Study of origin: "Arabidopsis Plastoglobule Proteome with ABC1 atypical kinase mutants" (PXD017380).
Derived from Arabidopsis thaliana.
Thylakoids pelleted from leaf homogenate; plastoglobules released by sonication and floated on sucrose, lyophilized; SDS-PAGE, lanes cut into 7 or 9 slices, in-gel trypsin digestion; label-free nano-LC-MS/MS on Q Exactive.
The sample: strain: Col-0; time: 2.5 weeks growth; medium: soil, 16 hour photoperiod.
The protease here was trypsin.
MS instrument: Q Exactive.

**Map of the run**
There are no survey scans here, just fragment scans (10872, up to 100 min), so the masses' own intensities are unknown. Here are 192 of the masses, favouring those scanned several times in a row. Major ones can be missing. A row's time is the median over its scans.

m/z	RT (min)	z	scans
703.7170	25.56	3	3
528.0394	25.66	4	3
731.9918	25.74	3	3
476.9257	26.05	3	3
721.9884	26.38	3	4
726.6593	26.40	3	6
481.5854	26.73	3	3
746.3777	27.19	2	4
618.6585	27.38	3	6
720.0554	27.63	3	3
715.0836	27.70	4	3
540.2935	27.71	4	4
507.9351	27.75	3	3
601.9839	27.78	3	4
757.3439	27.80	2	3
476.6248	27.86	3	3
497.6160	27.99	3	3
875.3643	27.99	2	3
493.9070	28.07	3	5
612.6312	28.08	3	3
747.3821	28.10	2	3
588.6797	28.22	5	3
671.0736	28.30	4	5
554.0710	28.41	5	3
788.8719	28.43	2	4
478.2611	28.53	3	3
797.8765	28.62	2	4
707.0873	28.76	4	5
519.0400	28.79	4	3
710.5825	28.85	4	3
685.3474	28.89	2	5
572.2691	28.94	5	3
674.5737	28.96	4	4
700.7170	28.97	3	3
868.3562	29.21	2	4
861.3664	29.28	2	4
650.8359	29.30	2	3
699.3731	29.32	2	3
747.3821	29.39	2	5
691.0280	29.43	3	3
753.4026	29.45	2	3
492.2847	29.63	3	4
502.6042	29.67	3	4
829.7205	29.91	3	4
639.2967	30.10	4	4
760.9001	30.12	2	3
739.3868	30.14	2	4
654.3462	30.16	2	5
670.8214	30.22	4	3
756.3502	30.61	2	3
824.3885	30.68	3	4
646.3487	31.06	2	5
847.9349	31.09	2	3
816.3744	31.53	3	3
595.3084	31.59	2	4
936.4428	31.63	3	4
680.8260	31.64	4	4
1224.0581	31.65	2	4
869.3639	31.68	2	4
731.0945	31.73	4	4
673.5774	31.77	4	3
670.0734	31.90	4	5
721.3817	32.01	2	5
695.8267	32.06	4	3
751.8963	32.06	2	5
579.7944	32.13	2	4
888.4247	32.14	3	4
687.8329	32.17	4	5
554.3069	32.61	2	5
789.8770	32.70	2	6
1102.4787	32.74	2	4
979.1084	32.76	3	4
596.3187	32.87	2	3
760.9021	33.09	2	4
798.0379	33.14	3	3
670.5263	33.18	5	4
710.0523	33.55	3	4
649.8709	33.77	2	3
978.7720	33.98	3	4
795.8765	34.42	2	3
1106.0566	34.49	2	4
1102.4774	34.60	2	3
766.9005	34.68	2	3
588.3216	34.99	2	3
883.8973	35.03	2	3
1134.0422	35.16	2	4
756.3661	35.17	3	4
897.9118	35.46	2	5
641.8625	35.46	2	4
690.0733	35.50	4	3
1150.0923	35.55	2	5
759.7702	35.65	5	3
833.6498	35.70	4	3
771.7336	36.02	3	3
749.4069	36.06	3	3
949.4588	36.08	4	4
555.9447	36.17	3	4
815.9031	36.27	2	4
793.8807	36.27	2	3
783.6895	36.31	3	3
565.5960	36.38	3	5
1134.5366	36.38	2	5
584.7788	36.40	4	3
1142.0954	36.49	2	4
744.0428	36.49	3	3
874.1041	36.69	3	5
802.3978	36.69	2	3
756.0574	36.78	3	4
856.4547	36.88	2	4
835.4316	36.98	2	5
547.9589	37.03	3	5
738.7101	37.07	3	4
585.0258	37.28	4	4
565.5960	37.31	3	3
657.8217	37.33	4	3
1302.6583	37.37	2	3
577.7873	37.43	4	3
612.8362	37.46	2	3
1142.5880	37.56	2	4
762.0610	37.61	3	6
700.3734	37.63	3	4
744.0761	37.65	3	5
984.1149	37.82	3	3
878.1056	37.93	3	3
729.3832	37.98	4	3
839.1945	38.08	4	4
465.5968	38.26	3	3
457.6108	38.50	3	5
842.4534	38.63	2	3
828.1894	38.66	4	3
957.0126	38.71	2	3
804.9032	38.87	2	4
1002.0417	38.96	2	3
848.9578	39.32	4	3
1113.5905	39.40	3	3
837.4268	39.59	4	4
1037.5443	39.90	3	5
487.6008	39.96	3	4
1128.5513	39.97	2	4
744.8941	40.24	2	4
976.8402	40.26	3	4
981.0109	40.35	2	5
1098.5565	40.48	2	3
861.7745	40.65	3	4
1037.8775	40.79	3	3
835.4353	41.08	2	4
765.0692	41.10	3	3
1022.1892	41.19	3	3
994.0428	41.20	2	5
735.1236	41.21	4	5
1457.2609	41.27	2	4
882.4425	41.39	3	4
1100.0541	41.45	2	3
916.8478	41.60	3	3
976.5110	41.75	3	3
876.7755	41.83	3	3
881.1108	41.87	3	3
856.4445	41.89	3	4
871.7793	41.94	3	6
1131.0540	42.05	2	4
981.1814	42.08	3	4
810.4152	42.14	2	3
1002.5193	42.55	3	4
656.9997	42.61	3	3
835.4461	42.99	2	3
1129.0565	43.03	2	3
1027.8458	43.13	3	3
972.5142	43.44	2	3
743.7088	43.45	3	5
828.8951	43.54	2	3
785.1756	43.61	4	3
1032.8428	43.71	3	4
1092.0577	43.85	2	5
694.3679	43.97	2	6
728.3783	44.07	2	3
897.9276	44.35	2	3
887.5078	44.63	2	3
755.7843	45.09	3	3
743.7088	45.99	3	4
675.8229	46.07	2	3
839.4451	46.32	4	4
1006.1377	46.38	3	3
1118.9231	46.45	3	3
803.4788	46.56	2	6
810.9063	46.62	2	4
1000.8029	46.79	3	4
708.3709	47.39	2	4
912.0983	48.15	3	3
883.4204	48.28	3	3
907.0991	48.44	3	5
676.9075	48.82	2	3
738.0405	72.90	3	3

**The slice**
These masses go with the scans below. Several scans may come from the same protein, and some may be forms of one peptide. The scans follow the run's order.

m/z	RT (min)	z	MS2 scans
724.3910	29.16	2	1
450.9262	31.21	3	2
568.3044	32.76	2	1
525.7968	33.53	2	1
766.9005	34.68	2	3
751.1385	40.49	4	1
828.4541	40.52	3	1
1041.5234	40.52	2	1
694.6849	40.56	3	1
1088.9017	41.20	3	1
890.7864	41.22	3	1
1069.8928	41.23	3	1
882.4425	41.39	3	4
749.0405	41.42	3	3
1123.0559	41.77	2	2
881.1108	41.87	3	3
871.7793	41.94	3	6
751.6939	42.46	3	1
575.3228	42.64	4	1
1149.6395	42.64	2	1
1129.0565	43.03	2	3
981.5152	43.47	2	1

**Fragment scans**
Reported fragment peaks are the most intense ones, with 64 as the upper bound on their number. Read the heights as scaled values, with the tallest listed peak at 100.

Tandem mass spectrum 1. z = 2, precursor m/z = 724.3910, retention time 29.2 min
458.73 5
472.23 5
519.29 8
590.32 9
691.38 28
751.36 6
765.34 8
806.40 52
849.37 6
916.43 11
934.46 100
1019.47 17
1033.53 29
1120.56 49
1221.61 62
Peak labels:
* 519.29 = y5
* 590.32 = y6 +A
* 691.38 = y7 +T
* 806.40 = y8 +D
* 934.46 = y9 +Q
* 1033.53 = y10 +V
* 1120.56 = y11 +S
* 1221.61 = y12 +T
* 458.73 = y9-H2O 2+
Assignment: LLTSVQDTASSVAR [near certain, 99%]
Protein: Probable plastid-lipid-associated protein 1, chloroplastic (PAP1, O81439) (or a close relative)

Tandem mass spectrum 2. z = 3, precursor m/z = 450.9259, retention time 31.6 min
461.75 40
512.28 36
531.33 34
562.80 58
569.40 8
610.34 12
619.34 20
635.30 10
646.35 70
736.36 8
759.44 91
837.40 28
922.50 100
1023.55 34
Peak labels:
* 531.33 = y4
* 646.35 = y5 +D
* 759.44 = y6 +L
* 922.50 = y7 +Y
* 461.75 = y7 2+
* 1023.55 = y8 +T
* 512.28 = y8 2+
* 562.80 = y9 2+ +T
* 619.34 = y10 2+ +L
* 610.34 = y10-H2O 2+
Assignment: LLTTYLDKDLR [toss-up, 50%]; else LLTTYLDKDIR [toss-up, 50%]
Protein: Probable plastid-lipid-associated protein 1, chloroplastic (PAP1, O81439) (or a close relative)

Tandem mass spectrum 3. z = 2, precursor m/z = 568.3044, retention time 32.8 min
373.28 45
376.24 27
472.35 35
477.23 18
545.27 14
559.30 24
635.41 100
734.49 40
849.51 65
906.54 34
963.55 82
Peak labels:
* 373.28 = y3 +LIK
* 472.35 = y4 +V
* 635.41 = y5 +Y
* 734.49 = y6 +V
* 849.51 = y7 +S(+27.99)
* 906.54 = y8 +G
* 963.55 = y9 +G
* 559.30 = precursor-H2O 2+
* 477.23 = internal-S(+27.99)VYV
Assignment: GDGGS(+27.99)VYVLIK [very likely, 90%]
Protein: Probable plastid-lipid-associated protein 1, chloroplastic (PAP1, O81439)

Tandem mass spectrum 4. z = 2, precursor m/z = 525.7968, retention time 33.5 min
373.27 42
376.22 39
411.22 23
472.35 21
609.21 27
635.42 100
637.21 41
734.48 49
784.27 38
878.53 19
Compared with scan 3, this peptide measures about 85.02 Da lighter. The peaks in common include scan 3's y4, y5 and y6. Moved by the same mass: scan 3's y9 to 878.53 (y8 here).
Peak labels:
* 472.35 = y4
* 635.42 = y5 +Y
* 734.48 = y6 +V
* 878.53 = y8 +GS
* 376.22 = internal-YVL
Assignment: DGGSVYVLIK [very likely, 90%]
Protein: Probable plastid-lipid-associated protein 1, chloroplastic (PAP1, O81439)

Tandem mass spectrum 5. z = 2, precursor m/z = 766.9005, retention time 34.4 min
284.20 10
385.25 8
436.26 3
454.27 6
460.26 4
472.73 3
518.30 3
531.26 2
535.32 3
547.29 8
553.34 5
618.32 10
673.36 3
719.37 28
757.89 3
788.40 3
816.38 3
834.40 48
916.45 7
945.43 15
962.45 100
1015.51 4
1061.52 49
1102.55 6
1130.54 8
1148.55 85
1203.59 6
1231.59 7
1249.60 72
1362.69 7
Peak labels:
* 547.29 = y5
* 618.32 = y6 +A
* 719.37 = y7 +T
* 834.40 = y8 +D
* 962.45 = y9 +Q
* 1061.52 = y10 +V
* 1148.55 = y11 +S
* 1249.60 = y12 +T
* 1362.69 = y13 +L
* 284.20 = b3 +GLL
* 816.38 = y8-H2O
* 945.43 = y9-NH3
* 472.73 = y9-H2O 2+
* 1130.54 = y11-H2O
* 1231.59 = y12-H2O
* 454.27 = b5-H2O
* 553.34 = b6-H2O
Assignment: GLLTSVQDTASS(+27.99)VAR [likely, 70%]; else GLLTSVQDTAS(+27.99)SVAR [long shot, 10%]
Protein: Probable plastid-lipid-associated protein 1, chloroplastic (PAP1, O81439) (or a close relative)

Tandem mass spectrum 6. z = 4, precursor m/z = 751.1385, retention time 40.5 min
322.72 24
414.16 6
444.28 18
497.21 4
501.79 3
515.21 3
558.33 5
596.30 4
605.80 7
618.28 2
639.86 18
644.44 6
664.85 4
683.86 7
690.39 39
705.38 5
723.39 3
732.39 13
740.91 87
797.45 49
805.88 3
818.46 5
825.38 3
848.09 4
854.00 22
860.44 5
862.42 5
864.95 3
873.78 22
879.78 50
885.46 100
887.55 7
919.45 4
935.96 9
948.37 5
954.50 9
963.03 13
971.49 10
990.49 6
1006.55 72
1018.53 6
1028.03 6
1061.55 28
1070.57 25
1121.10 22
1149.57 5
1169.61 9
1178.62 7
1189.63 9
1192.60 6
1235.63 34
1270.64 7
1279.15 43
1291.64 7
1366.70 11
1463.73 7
Peak labels:
* 322.72 = y5 2+
* 887.55 = y7 +KD
* 444.28 = y7 2+
* 501.79 = y8 2+ +D
* 558.33 = y9 2+ +L
* 639.86 = y10 2+ +Y
* 690.39 = y11 2+ +T
* 740.91 = y12 2+ +T
* 797.45 = y13 2+ +L
* 854.00 = y14 2+ +L
* 963.03 = y15 2+ +W(+31.99)
* 1006.55 = y16 2+ +S
* 1070.57 = y17 2+ +Q
* 1121.10 = y18 2+ +T
* 1235.63 = y20 2+ +DN
* 1279.15 = y21 2+ +S
* 885.46 = y22 3+ +P
* 732.39 = y12-NH3 2+
* 1169.61 = y19-NH3 2+
* 1270.64 = y21-NH3 2+
* 414.16 = internal-PSDN
* 515.21 = internal-PSDNT
Assignment: FSLPSDNTQSW(+31.99)LLTTYLDKDLRISR [very likely, 90%]
Protein: Probable plastid-lipid-associated protein 1, chloroplastic (PAP1, O81439)

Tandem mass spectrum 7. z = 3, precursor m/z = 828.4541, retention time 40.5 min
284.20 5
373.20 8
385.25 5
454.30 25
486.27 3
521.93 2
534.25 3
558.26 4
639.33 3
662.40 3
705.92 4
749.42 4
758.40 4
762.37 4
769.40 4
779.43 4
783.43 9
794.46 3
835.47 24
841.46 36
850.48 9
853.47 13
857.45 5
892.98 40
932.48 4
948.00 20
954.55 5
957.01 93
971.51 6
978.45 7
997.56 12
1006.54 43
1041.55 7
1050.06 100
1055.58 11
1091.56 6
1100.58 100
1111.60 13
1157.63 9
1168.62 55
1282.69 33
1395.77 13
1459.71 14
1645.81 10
Peak labels:
* 454.30 = y4
* 783.43 = y7 +SNQ
* 997.56 = y9 +TI
* 662.40 = y12 2+ +VAR
* 705.92 = y13 2+ +S
* 749.42 = y14 2+ +S
* 835.47 = y16 2+ +TA
* 892.98 = y17 2+ +D
* 957.01 = y18 2+ +Q
* 1006.54 = y19 2+ +V
* 1050.06 = y20 2+ +S
* 1100.58 = y21 2+ +T
* 284.20 = b3 +GLL
* 385.25 = b4 +T
* 948.00 = y18-H2O 2+
* 1041.55 = y20-NH3 2+
* 1091.56 = y21-H2O 2+
Assignment: GLLTSVQDTASSVARTISNQPPLK [near certain, 99%]
Protein: Probable plastid-lipid-associated protein 1, chloroplastic (PAP1, O81439)

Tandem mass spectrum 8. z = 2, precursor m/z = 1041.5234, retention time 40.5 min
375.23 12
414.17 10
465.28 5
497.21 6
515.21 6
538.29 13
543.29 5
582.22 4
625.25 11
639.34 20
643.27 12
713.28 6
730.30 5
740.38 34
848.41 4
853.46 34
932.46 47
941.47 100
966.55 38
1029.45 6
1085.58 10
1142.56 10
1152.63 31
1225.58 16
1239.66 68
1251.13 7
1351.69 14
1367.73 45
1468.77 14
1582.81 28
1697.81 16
Peak labels:
* 538.29 = y4
* 639.34 = y5 +T
* 740.38 = y6 +T
* 853.46 = y7 +L
* 966.55 = y8 +L
* 1152.63 = y9 +W
* 1239.66 = y10 +S
* 1367.73 = y11 +Q
* 1468.77 = y12 +T
* 1582.81 = y13 +N
* 1697.81 = y14 +D
* 941.47 = y16 2+ +PS
* 932.46 = y16-H2O 2+
* 515.21 = internal-PSDNT
* 643.27 = internal-PSDNTQ
Assignment: SLPSDNTQSWLLTTYLDK [near certain, 99%]
Protein: Probable plastid-lipid-associated protein 1, chloroplastic (PAP1, O81439)

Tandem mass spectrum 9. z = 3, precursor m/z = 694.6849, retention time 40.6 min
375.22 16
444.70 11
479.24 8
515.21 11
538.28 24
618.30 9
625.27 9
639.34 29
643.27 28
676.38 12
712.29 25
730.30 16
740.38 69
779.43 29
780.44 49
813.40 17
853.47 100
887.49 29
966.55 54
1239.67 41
Same neutral mass as scan 8, in a different charge state and at about the same time. The peaks in common include that scan's y4, y5, y6, y7, y8 and y10.
Peak labels:
* 375.22 = y3 +LDK
* 538.28 = y4 +Y
* 639.34 = y5 +T
* 740.38 = y6 +T
* 853.47 = y7 +L
* 966.55 = y8 +L
* 1239.67 = y10 +SW
* 515.21 = internal-PSDNT
* 643.27 = internal-PSDNTQ
Assignment: SLPSDNTQSWLLTTYLDK [very likely, 90%]
Protein: Probable plastid-lipid-associated protein 1, chloroplastic (PAP1, O81439)

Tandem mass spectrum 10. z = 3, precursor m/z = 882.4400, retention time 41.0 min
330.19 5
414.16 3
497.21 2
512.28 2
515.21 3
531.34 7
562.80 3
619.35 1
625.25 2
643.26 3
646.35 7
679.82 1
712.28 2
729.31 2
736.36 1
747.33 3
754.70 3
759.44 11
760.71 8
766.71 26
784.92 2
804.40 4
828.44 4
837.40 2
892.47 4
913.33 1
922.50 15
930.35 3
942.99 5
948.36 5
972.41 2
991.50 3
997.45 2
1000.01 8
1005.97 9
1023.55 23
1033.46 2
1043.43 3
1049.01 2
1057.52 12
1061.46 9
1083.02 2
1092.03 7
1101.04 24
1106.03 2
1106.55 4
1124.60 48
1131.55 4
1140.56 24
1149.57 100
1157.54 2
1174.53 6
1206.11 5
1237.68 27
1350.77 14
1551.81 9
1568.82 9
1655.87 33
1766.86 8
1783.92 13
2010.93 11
Against scan 6, the neutral mass is about 356.23 Da lighter. Moved by the same mass, divided by the ion's charge: that scan's y11 2+ to 512.28 (y8 2+ here), y12 2+ to 562.80 (y9 2+ here), y13 2+ to 619.35 (y10 2+ here), y15 2+ to 784.92 (y12 2+ here), y16 2+ to 828.44 (y13 2+ here).
Peak labels:
* 646.35 = y5
* 759.44 = y6 +L
* 922.50 = y7 +Y
* 1023.55 = y8 +T
* 512.28 = y8 2+
* 1124.60 = y9 +T
* 562.80 = y9 2+
* 1237.68 = y10 +L
* 619.35 = y10 2+
* 1350.77 = y11 +L
* 1568.82 = y12 +W(+31.99)
* 784.92 = y12 2+
* 1655.87 = y13 +S
* 828.44 = y13 2+
* 1783.92 = y14 +Q
* 892.47 = y14 2+
* 942.99 = y15 2+ +T
* 1000.01 = y16 2+ +N
* 1057.52 = y17 2+ +D
* 1101.04 = y18 2+ +S
* 1149.57 = y19 2+ +P
* 1206.11 = y20 2+ +L
* 804.40 = y20 3+
* 1551.81 = y12-NH3
* 991.50 = y16-NH3 2+
* 1049.01 = y17-NH3 2+
* 1092.03 = y18-H2O 2+
* 1140.56 = y19-H2O 2+
* 515.21 = internal-PSDNT
* 643.26 = internal-PSDNTQ
Assignment: FSLPSDNTQSW(+31.99)LLTTYLDKDLR [very likely, 90%]
Protein: Probable plastid-lipid-associated protein 1, chloroplastic (PAP1, O81439)

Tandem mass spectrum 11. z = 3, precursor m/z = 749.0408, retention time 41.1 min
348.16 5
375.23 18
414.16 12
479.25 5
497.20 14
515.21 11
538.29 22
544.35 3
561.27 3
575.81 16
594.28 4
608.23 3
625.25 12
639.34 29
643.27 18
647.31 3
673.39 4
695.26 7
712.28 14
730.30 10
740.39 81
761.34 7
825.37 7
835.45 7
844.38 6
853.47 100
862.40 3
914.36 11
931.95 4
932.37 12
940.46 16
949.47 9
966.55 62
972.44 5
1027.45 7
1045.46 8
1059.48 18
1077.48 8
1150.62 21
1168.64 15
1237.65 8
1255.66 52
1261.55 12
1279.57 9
Compared with scan 9, the neutral mass is about 163.07 Da heavier. Shared peaks include that scan's y4, y5, y6, y7 and y8.
Peak labels:
* 375.23 = y3 +LDK
* 538.29 = y4 +Y
* 639.34 = y5 +T
* 740.39 = y6 +T
* 853.47 = y7 +L
* 966.55 = y8 +L
* 1168.64 = y9 +W(+15.99)
* 1255.66 = y10 +S
* 949.47 = y16 2+
* 647.31 = b6
* 761.34 = b7 +N
* 862.40 = b8 +T
* 1077.48 = b10 +QS
* 1279.57 = b11 +W(+15.99)
* 835.45 = y7-H2O
* 1150.62 = y9-H2O
* 575.81 = y9-H2O 2+
* 1237.65 = y10-H2O
* 940.46 = y16-H2O 2+
* 844.38 = b8-H2O
* 972.44 = b9-H2O
* 1059.48 = b10-H2O
* 1261.55 = b11-H2O
* 414.16 = internal-PSDN
* 479.25 = internal-LTTY
* 643.27 = internal-PSDNTQ
Assignment: FSLPSDNTQSW(+15.99)LLTTYLDK [very likely, 90%]
Protein: Probable plastid-lipid-associated protein 1, chloroplastic (PAP1, O81439)

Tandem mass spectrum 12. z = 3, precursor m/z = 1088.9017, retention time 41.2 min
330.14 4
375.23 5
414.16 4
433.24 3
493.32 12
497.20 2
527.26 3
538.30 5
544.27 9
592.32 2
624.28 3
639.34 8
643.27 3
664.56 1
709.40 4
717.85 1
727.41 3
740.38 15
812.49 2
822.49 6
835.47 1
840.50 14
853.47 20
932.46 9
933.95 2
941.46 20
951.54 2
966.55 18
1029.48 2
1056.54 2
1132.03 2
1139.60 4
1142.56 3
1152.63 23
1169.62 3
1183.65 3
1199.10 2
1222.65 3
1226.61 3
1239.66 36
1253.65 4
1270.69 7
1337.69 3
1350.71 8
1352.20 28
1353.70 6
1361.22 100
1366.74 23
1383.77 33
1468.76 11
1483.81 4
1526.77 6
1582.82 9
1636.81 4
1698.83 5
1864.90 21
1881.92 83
Peak labels:
* 538.30 = y4
* 639.34 = y5 +T
* 740.38 = y6 +T
* 853.47 = y7 +L
* 966.55 = y8 +L
* 1152.63 = y9 +W
* 1239.66 = y10 +S
* 1468.76 = y12 +TQ
* 1582.82 = y13 +N
* 1881.92 = y16 +PSD
* 941.46 = y16 2+
* 1361.22 = y23 2+
* 544.27 = b5
* 1183.65 = b10
* 592.32 = b10 2+
* 1270.69 = b11 +S
* 1383.77 = b12 +L
* 1222.65 = y10-NH3
* 1350.71 = y11-NH3
* 1864.90 = y16-NH3
* 932.46 = y16-H2O 2+
* 1199.10 = y20-NH3 2+
* 1352.20 = y23-H2O 2+
* 1253.65 = b11-NH3
* 1366.74 = b12-NH3
* 330.14 = internal-SNQ
* 414.16 = internal-PSDN
* 493.32 = internal-PPLK(+57.02)
* 643.27 = internal-PSDNTQ
* 727.41 = internal-PPLK(+57.02)FS
Assignment: TISNQPPLK(+57.02)FSLPSDNTQSWLLTTYLDK [long shot, 35%]
Protein: Probable plastid-lipid-associated protein 1, chloroplastic (PAP1, O81439), if the peptide is right

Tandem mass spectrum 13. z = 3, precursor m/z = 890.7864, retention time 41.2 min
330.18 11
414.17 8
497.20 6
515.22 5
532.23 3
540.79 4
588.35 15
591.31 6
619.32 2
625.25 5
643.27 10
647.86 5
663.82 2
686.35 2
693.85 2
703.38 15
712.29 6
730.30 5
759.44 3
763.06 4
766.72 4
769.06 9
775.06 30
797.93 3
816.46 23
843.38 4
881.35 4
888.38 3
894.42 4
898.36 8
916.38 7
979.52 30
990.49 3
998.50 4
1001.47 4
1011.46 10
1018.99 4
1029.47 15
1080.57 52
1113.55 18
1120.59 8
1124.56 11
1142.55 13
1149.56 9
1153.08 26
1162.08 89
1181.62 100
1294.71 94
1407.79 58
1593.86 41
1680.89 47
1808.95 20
Compared with scan 10, this peptide measures about 25.04 Da heavier. Shifted by that mass, divided by the ion's charge: scan 10's y12 to 1593.86, y13 to 1680.89, y14 to 1808.95, y18 2+ to 1113.55, y19 2+ to 1162.08.
Peak labels:
* 588.35 = y4
* 703.38 = y5 +D
* 816.46 = y6 +L
* 979.52 = y7 +Y
* 1080.57 = y8 +T
* 540.79 = y8 2+
* 1181.62 = y9 +T
* 591.31 = y9 2+
* 1294.71 = y10 +L
* 647.86 = y10 2+
* 1407.79 = y11 +L
* 1593.86 = y12 +W
* 1680.89 = y13 +S
* 1808.95 = y14 +Q
* 1113.55 = y18 2+
* 1162.08 = y19 2+ +P
* 775.06 = y19 3+
* 686.35 = y5-NH3
* 1153.08 = y19-H2O 2+
* 330.18 = b3-H2O
* 643.27 = internal-PSDNTQ
Assignment: FSLPSDNTQSWLLTTYLDK(+57.02)DLR [likely, 65%]
Protein: Probable plastid-lipid-associated protein 1, chloroplastic (PAP1, O81439), if the peptide is right

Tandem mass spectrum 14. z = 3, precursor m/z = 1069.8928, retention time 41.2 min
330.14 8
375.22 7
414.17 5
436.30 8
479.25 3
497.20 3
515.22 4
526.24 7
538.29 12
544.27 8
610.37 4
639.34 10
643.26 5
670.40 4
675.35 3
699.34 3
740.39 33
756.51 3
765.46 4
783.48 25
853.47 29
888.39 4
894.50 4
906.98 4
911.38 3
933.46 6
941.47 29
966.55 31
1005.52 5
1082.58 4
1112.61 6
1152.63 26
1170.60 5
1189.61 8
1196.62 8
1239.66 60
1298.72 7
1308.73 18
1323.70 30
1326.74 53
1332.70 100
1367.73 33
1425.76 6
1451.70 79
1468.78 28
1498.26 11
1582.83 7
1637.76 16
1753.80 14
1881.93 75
Against scan 9, this peptide measures about 1125.62 Da heavier. The peaks in common include scan 9's y3, y4, y5, y6, y7, y8 and y10.
Peak labels:
* 375.22 = y3 +LDK
* 538.29 = y4 +Y
* 639.34 = y5 +T
* 740.39 = y6 +T
* 853.47 = y7 +L
* 966.55 = y8 +L
* 1152.63 = y9 +W
* 1239.66 = y10 +S
* 1367.73 = y11 +Q
* 1468.78 = y12 +T
* 1582.83 = y13 +N
* 1881.93 = y16 +PSD
* 941.47 = y16 2+
* 1332.70 = y23 2+
* 544.27 = b5
* 1326.74 = b12
* 1170.60 = y20-NH3 2+
* 1323.70 = y23-H2O 2+
* 1196.62 = b11-NH3
* 1308.73 = b12-H2O
* 414.17 = internal-PSDN
Assignment: TISNQPPLKFSLPSDNTQSWLLTTYLDK [very likely, 90%]
Protein: Probable plastid-lipid-associated protein 1, chloroplastic (PAP1, O81439)

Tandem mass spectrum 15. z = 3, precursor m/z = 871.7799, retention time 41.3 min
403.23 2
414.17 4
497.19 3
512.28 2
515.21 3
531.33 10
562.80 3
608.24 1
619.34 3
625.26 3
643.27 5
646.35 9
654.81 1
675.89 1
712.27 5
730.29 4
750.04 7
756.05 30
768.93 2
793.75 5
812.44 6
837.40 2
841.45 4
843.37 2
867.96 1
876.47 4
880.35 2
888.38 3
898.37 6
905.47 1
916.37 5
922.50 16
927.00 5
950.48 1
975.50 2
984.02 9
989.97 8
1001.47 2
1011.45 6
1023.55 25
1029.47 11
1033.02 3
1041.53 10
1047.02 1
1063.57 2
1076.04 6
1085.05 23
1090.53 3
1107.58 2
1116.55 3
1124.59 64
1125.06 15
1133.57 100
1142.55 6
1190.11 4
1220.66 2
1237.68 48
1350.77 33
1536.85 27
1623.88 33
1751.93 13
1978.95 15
Relative to scan 10, this peptide measures about 31.98 Da lighter. The peaks in common include scan 10's y7, y8, y8 2+, y9, y9 2+, y10, y10 2+ and y11. Shifted by that mass, divided by the ion's charge: scan 10's y12 to 1536.85, y12 2+ to 768.93, y13 to 1623.88, y13 2+ to 812.44, y14 to 1751.93.
Peak labels:
* 403.23 = y3 +DLR
* 531.33 = y4 +K
* 646.35 = y5 +D
* 922.50 = y7 +YL
* 1023.55 = y8 +T
* 512.28 = y8 2+
* 1124.59 = y9 +T
* 562.80 = y9 2+
* 1237.68 = y10 +L
* 619.34 = y10 2+
* 1350.77 = y11 +L
* 675.89 = y11 2+
* 1536.85 = y12 +W
* 768.93 = y12 2+
* 1623.88 = y13 +S
* 812.44 = y13 2+
* 1751.93 = y14 +Q
* 876.47 = y14 2+
* 927.00 = y15 2+ +T
* 984.02 = y16 2+ +N
* 1041.53 = y17 2+ +D
* 1085.05 = y18 2+ +S
* 1133.57 = y19 2+ +P
* 756.05 = y19 3+
* 1190.11 = y20 2+ +L
* 793.75 = y20 3+
* 905.47 = y7-NH3
* 1220.66 = y10-NH3
* 867.96 = y14-NH3 2+
* 975.50 = y16-NH3 2+
* 1033.02 = y17-NH3 2+
* 1076.04 = y18-H2O 2+
* 1125.06 = y19-NH3 2+
* 515.21 = internal-PSDNT
* 643.27 = internal-PSDNTQ
Assignment: FSLPSDNTQSWLLTTYLDKDLR [near certain, 99%]
Protein: Probable plastid-lipid-associated protein 1, chloroplastic (PAP1, O81439)

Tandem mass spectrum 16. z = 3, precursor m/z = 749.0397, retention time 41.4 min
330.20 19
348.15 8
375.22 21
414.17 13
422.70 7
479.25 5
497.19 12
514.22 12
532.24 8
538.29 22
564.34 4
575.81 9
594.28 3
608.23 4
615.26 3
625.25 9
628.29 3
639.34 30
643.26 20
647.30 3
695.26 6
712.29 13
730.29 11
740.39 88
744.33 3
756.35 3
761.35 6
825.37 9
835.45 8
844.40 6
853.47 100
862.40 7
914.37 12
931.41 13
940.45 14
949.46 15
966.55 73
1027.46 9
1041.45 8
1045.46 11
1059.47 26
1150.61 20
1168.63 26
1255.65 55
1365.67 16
Same precursor as scan 11 and at about the same time. Recurring here: scan 11's y4, y5, y6, y7, y8, y9, y10 and y16 2+.
Peak labels:
* 375.22 = y3 +LDK
* 538.29 = y4 +Y
* 639.34 = y5 +T
* 740.39 = y6 +T
* 853.47 = y7 +L
* 966.55 = y8 +L
* 1168.63 = y9 +W(+15.99)
* 1255.65 = y10 +S
* 949.46 = y16 2+
* 647.30 = b6
* 761.35 = b7 +N
* 862.40 = b8 +T
* 835.45 = y7-H2O
* 1150.61 = y9-H2O
* 575.81 = y9-H2O 2+
* 940.45 = y16-H2O 2+
* 744.33 = b7-NH3
* 844.40 = b8-H2O
* 1059.47 = b10-H2O
* 479.25 = internal-LTTY
Assignment: FSLPSDNTQSW(+15.99)LLTTYLDK [very likely, 90%]
Protein: Probable plastid-lipid-associated protein 1, chloroplastic (PAP1, O81439)

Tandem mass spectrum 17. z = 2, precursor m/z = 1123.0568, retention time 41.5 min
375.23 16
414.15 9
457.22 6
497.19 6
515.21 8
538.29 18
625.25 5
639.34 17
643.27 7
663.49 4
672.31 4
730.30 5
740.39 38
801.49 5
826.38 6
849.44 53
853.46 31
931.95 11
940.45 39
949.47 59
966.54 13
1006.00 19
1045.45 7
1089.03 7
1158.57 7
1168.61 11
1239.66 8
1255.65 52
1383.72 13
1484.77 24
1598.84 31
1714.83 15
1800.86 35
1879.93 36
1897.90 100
The same neutral mass as scan 11, at another charge and at about the same time. Recurring here: scan 11's y4, y5, y6, y7, y8, y9, y10 and y16 2+.
Peak labels:
* 375.23 = y3 +LDK
* 538.29 = y4 +Y
* 639.34 = y5 +T
* 740.39 = y6 +T
* 853.46 = y7 +L
* 966.54 = y8 +L
* 1168.61 = y9 +W(+15.99)
* 1255.65 = y10 +S
* 1383.72 = y11 +Q
* 1484.77 = y12 +T
* 1800.86 = y15 +SDN
* 1897.90 = y16 +P
* 949.47 = y16 2+
* 1006.00 = y17 2+ +L
* 1879.93 = y16-H2O
* 940.45 = y16-H2O 2+
* 515.21 = internal-PSDNT
* 643.27 = internal-PSDNTQ
Assignment: FSLPSDNTQSW(+15.99)LLTTYLDK [very likely, 90%]
Protein: Probable plastid-lipid-associated protein 1, chloroplastic (PAP1, O81439)

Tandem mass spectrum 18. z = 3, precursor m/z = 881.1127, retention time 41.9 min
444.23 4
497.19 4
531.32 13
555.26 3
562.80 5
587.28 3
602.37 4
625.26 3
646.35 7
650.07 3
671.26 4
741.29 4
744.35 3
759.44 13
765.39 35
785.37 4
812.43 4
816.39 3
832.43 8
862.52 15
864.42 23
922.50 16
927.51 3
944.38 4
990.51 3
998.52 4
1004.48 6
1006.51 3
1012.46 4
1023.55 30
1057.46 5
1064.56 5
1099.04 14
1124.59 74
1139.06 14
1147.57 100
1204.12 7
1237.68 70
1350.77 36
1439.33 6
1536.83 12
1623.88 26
Relative to scan 15, the neutral mass is about 28.00 Da heavier. Recurring here: that scan's y8, y9, y9 2+, y10, y11, y12, y13 and y13 2+. Moved by the same mass, divided by the ion's charge: that scan's y18 2+ to 1099.04, y19 2+ to 1147.57, y19 3+ to 765.39, y20 2+ to 1204.12.
Peak labels:
* 531.32 = y4
* 646.35 = y5 +D
* 759.44 = y6 +L
* 922.50 = y7 +Y
* 1023.55 = y8 +T
* 1124.59 = y9 +T
* 562.80 = y9 2+
* 1237.68 = y10 +L
* 1350.77 = y11 +L
* 1536.83 = y12 +W
* 1623.88 = y13 +S
* 812.43 = y13 2+
* 1099.04 = y18 2+
* 1147.57 = y19 2+ +P
* 765.39 = y19 3+
* 1204.12 = y20 2+ +L
* 1006.51 = y8-NH3
* 1139.06 = y19-NH3 2+
* 671.26 = internal-PS(+27.99)DNTQ
Assignment: FSLPS(+27.99)DNTQSWLLTTYLDKDLR [toss-up, 55%]; else FSLPSDNT(+27.99)QSWLLTTYLDKDLR [long shot, 30%]
Protein: Probable plastid-lipid-associated protein 1, chloroplastic (PAP1, O81439)

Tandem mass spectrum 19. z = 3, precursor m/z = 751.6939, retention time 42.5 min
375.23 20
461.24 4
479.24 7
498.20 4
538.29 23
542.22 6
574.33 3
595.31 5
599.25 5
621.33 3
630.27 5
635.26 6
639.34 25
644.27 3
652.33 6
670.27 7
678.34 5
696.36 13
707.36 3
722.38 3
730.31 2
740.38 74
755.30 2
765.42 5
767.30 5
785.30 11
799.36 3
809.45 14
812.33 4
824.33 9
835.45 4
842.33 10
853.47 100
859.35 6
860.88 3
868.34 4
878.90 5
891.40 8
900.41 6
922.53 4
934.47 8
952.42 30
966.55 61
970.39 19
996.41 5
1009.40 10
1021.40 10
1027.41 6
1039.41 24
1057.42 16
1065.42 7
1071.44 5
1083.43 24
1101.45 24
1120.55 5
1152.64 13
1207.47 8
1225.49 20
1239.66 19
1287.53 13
Relative to scan 11, the neutral mass is about 7.96 Da heavier. Recurring here: that scan's y3, y4, y5, y6, y7 and y8. Moved by the same mass: that scan's b11 to 1287.53.
Peak labels:
* 375.23 = y3 +LDK
* 538.29 = y4 +Y
* 639.34 = y5 +T
* 740.38 = y6 +T
* 853.47 = y7 +L
* 966.55 = y8 +L
* 1152.64 = y9 +W
* 1239.66 = y10 +S
* 785.30 = b7
* 1101.45 = b10 +TQS
* 1287.53 = b11 +W
* 621.33 = y5-H2O
* 722.38 = y6-H2O
* 835.45 = y7-H2O
* 767.30 = b7-H2O
* 868.34 = b8-H2O
* 996.41 = b9-H2O
* 1083.43 = b10-H2O
Assignment: FSLPSDNTQSWLLTTYLDK and an aluminium ion in place of three protons (+23.958 Da), position not fixed by the fragments [very likely, 90%]
Protein: Probable plastid-lipid-associated protein 1, chloroplastic (PAP1, O81439)

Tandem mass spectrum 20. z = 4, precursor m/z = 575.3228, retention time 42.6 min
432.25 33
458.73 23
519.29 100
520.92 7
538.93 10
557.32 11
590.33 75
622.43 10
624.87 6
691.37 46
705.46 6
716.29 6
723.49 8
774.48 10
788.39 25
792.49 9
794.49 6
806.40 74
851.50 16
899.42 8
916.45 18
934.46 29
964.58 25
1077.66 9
Relative to scan 1, the neutral mass is about 850.49 Da heavier. The peaks in common include scan 1's y5, y6, y7, y8 and y9.
Peak labels:
* 432.25 = y4
* 519.29 = y5 +S
* 590.33 = y6 +A
* 691.37 = y7 +T
* 806.40 = y8 +D
* 934.46 = y9 +Q
* 794.49 = b7
* 851.50 = b8 +G
* 964.58 = b9 +L
* 1077.66 = b10 +L
* 788.39 = y8-H2O
* 916.45 = y9-H2O
* 458.73 = y9-H2O 2+
* 622.43 = internal-PIKGLL
Assignment: IDLNPIKGLLTSVQDTASSVAR [very likely, 90%]
Protein: Probable plastid-lipid-associated protein 1, chloroplastic (PAP1, O81439)

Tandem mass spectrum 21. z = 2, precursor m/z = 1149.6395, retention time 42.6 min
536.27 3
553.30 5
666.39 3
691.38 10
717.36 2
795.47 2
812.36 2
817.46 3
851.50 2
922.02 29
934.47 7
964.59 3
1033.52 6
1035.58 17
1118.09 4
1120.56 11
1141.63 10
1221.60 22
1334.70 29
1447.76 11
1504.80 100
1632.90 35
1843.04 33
The same neutral mass as scan 20, at another charge and at about the same time. Recurring here: scan 20's b8, b9, y7 and y9.
Peak labels:
* 691.38 = y7
* 934.47 = y9 +QD
* 1120.56 = y11 +SV
* 1221.60 = y12 +T
* 1334.70 = y13 +L
* 1447.76 = y14 +L
* 1504.80 = y15 +G
* 1632.90 = y16 +K
* 1843.04 = y18 +PI
* 922.02 = y18 2+
* 1035.58 = y20 2+ +LN
* 553.30 = b5
* 666.39 = b6 +I
* 851.50 = b8 +KG
* 964.59 = b9 +L
* 536.27 = b5-NH3
Assignment: IDLNPIKGLLTSVQDTASSVAR [near certain, 99%]
Protein: Probable plastid-lipid-associated protein 1, chloroplastic (PAP1, O81439)

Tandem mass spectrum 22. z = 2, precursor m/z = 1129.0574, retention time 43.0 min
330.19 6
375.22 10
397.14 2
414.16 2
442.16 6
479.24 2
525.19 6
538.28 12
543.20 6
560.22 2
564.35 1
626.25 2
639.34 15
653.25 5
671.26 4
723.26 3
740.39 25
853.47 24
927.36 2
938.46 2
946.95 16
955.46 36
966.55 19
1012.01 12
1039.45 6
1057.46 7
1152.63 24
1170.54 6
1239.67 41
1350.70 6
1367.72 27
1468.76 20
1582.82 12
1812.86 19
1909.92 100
Against scan 19, the neutral mass is about 4.04 Da heavier. The peaks in common include that scan's y3, y4, y5, y6, y7, y8, y9 and y10.
Peak labels:
* 375.22 = y3 +LDK
* 538.28 = y4 +Y
* 639.34 = y5 +T
* 740.39 = y6 +T
* 853.47 = y7 +L
* 966.55 = y8 +L
* 1152.63 = y9 +W
* 1239.67 = y10 +S
* 1367.72 = y11 +Q
* 1468.76 = y12 +T
* 1582.82 = y13 +N
* 1812.86 = y15 +S(+27.99)D
* 1909.92 = y16 +P
* 955.46 = y16 2+
* 1012.01 = y17 2+ +L
* 1350.70 = y11-NH3
* 946.95 = y16-NH3 2+
* 442.16 = internal-PS(+27.99)DN
* 543.20 = internal-PS(+27.99)DNT
Assignment: FSLPS(+27.99)DNTQSWLLTTYLDK [very likely, 85%]
Protein: Probable plastid-lipid-associated protein 1, chloroplastic (PAP1, O81439)

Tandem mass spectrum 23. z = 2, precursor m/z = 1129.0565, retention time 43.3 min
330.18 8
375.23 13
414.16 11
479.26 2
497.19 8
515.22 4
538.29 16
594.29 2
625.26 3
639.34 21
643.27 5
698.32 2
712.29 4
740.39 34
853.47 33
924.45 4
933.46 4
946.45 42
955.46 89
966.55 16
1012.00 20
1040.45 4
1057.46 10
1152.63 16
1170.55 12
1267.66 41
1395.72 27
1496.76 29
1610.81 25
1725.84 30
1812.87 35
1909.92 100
Same precursor as scan 22 and at about the same time. A modification may sit on another residue here, which would move the fragments between the two sites. Shared peaks include that scan's y6, y7, y8, y9, y15, y16, y16 2+ and y17 2+.
Peak labels:
* 538.29 = y4
* 639.34 = y5 +T
* 740.39 = y6 +T
* 853.47 = y7 +L
* 966.55 = y8 +L
* 1152.63 = y9 +W
* 1267.66 = y10 +S(+27.99)
* 1395.72 = y11 +Q
* 1496.76 = y12 +T
* 1610.81 = y13 +N
* 1725.84 = y14 +D
* 1812.87 = y15 +S
* 1909.92 = y16 +P
* 955.46 = y16 2+
* 1012.00 = y17 2+ +L
* 946.45 = y16-H2O 2+
* 330.18 = b3-H2O
* 414.16 = internal-PSDN
* 643.27 = internal-PSDNTQ
Assignment: FSLPSDNTQS(+27.99)WLLTTYLDK [very likely, 90%]
Protein: Probable plastid-lipid-associated protein 1, chloroplastic (PAP1, O81439)

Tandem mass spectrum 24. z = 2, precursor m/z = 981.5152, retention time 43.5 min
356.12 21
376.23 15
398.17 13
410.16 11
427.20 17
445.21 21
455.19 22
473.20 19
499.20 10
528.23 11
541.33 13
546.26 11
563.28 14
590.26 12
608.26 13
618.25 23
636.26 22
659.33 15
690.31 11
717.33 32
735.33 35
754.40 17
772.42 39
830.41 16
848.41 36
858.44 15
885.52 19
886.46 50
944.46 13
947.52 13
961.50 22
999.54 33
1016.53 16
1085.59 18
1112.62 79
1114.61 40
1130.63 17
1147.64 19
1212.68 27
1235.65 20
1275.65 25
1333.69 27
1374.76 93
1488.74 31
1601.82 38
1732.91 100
Peak labels:
* 1114.61 = y10
* 473.20 = b6
* 636.26 = b7 +Y
* 735.33 = b8 +V
* 848.41 = b9 +L
* 961.50 = b10 +I
* 1275.65 = b12 +K(+57.02)E
* 1732.91 = b17
* 356.12 = b5-H2O
* 455.19 = b6-H2O
* 618.25 = b7-H2O
* 717.33 = b8-H2O
* 830.41 = b9-H2O
* 1488.74 = b15-H2O
* 1601.82 = b16-H2O
* 858.44 = b17-NH3 2+
* 541.33 = internal-LIK(+57.02)E
Assignment: GDGGSVYVLIK(+57.02)EGSSLLNP [long shot, 30%]; else GDGGSVYVLIKE(+57.02)GSSLLNP [long shot, 5%]
Protein: Probable plastid-lipid-associated protein 1, chloroplastic (PAP1, O81439), if the peptide is right

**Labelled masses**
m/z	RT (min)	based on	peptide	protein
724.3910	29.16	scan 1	LLTSVQDTASSVAR	PAP1 (or a close relative)
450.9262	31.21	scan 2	LLTTYLDKDLR (I or L uncertain)	PAP1 (or a close relative)
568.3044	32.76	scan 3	GDGGS(+27.99)VYVLIK	PAP1
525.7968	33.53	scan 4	DGGSVYVLIK	PAP1
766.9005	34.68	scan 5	GLLTSVQDTASS(+27.99)VAR (site uncertain)	PAP1 (or a close relative)
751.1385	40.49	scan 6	FSLPSDNTQSW(+31.99)LLTTYLDKDLRISR	PAP1
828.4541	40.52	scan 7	GLLTSVQDTASSVARTISNQPPLK	PAP1
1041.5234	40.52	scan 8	SLPSDNTQSWLLTTYLDK	PAP1
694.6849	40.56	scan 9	SLPSDNTQSWLLTTYLDK	PAP1
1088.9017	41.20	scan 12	TISNQPPLK(+57.02)FSLPSDNTQSWLLTTYLDK (only a guess)	PAP1, if the peptide is right
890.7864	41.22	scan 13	FSLPSDNTQSWLLTTYLDK(+57.02)DLR (uncertain)	PAP1, if the peptide is right
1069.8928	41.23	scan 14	TISNQPPLKFSLPSDNTQSWLLTTYLDK	PAP1
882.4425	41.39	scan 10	FSLPSDNTQSW(+31.99)LLTTYLDKDLR	PAP1
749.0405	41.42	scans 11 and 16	FSLPSDNTQSW(+15.99)LLTTYLDK	PAP1
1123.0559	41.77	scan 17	FSLPSDNTQSW(+15.99)LLTTYLDK	PAP1
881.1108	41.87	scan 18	FSLPS(+27.99)DNTQSWLLTTYLDKDLR (site uncertain)	PAP1
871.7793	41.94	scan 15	FSLPSDNTQSWLLTTYLDKDLR	PAP1
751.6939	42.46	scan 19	FSLPSDNTQSWLLTTYLDK with an aluminium ion in place of three protons (+23.958 Da) (unlocalised)	PAP1
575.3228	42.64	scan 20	IDLNPIKGLLTSVQDTASSVAR	PAP1
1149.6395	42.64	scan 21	IDLNPIKGLLTSVQDTASSVAR	PAP1
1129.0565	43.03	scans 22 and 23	FSLPSDNTQS(+27.99)WLLTTYLDK	PAP1
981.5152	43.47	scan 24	GDGGSVYVLIK(+57.02)EGSSLLNP (only a guess)	PAP1, if the peptide is right

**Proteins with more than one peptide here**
- Scans 1, 2, 3, 4, 5, 6, 7, 8, 9, 10, 11, 14, 15, 16, 17, 18, 19, 20, 21, 22 and 23: 12 peptides of Probable plastid-lipid-associated protein 1, chloroplastic (PAP1, O81439). These scans cover residues 244-310 of its 318 residues. 3 of the peptides could also come from a close relative. Scans 12, 13 and 24 may belong here too.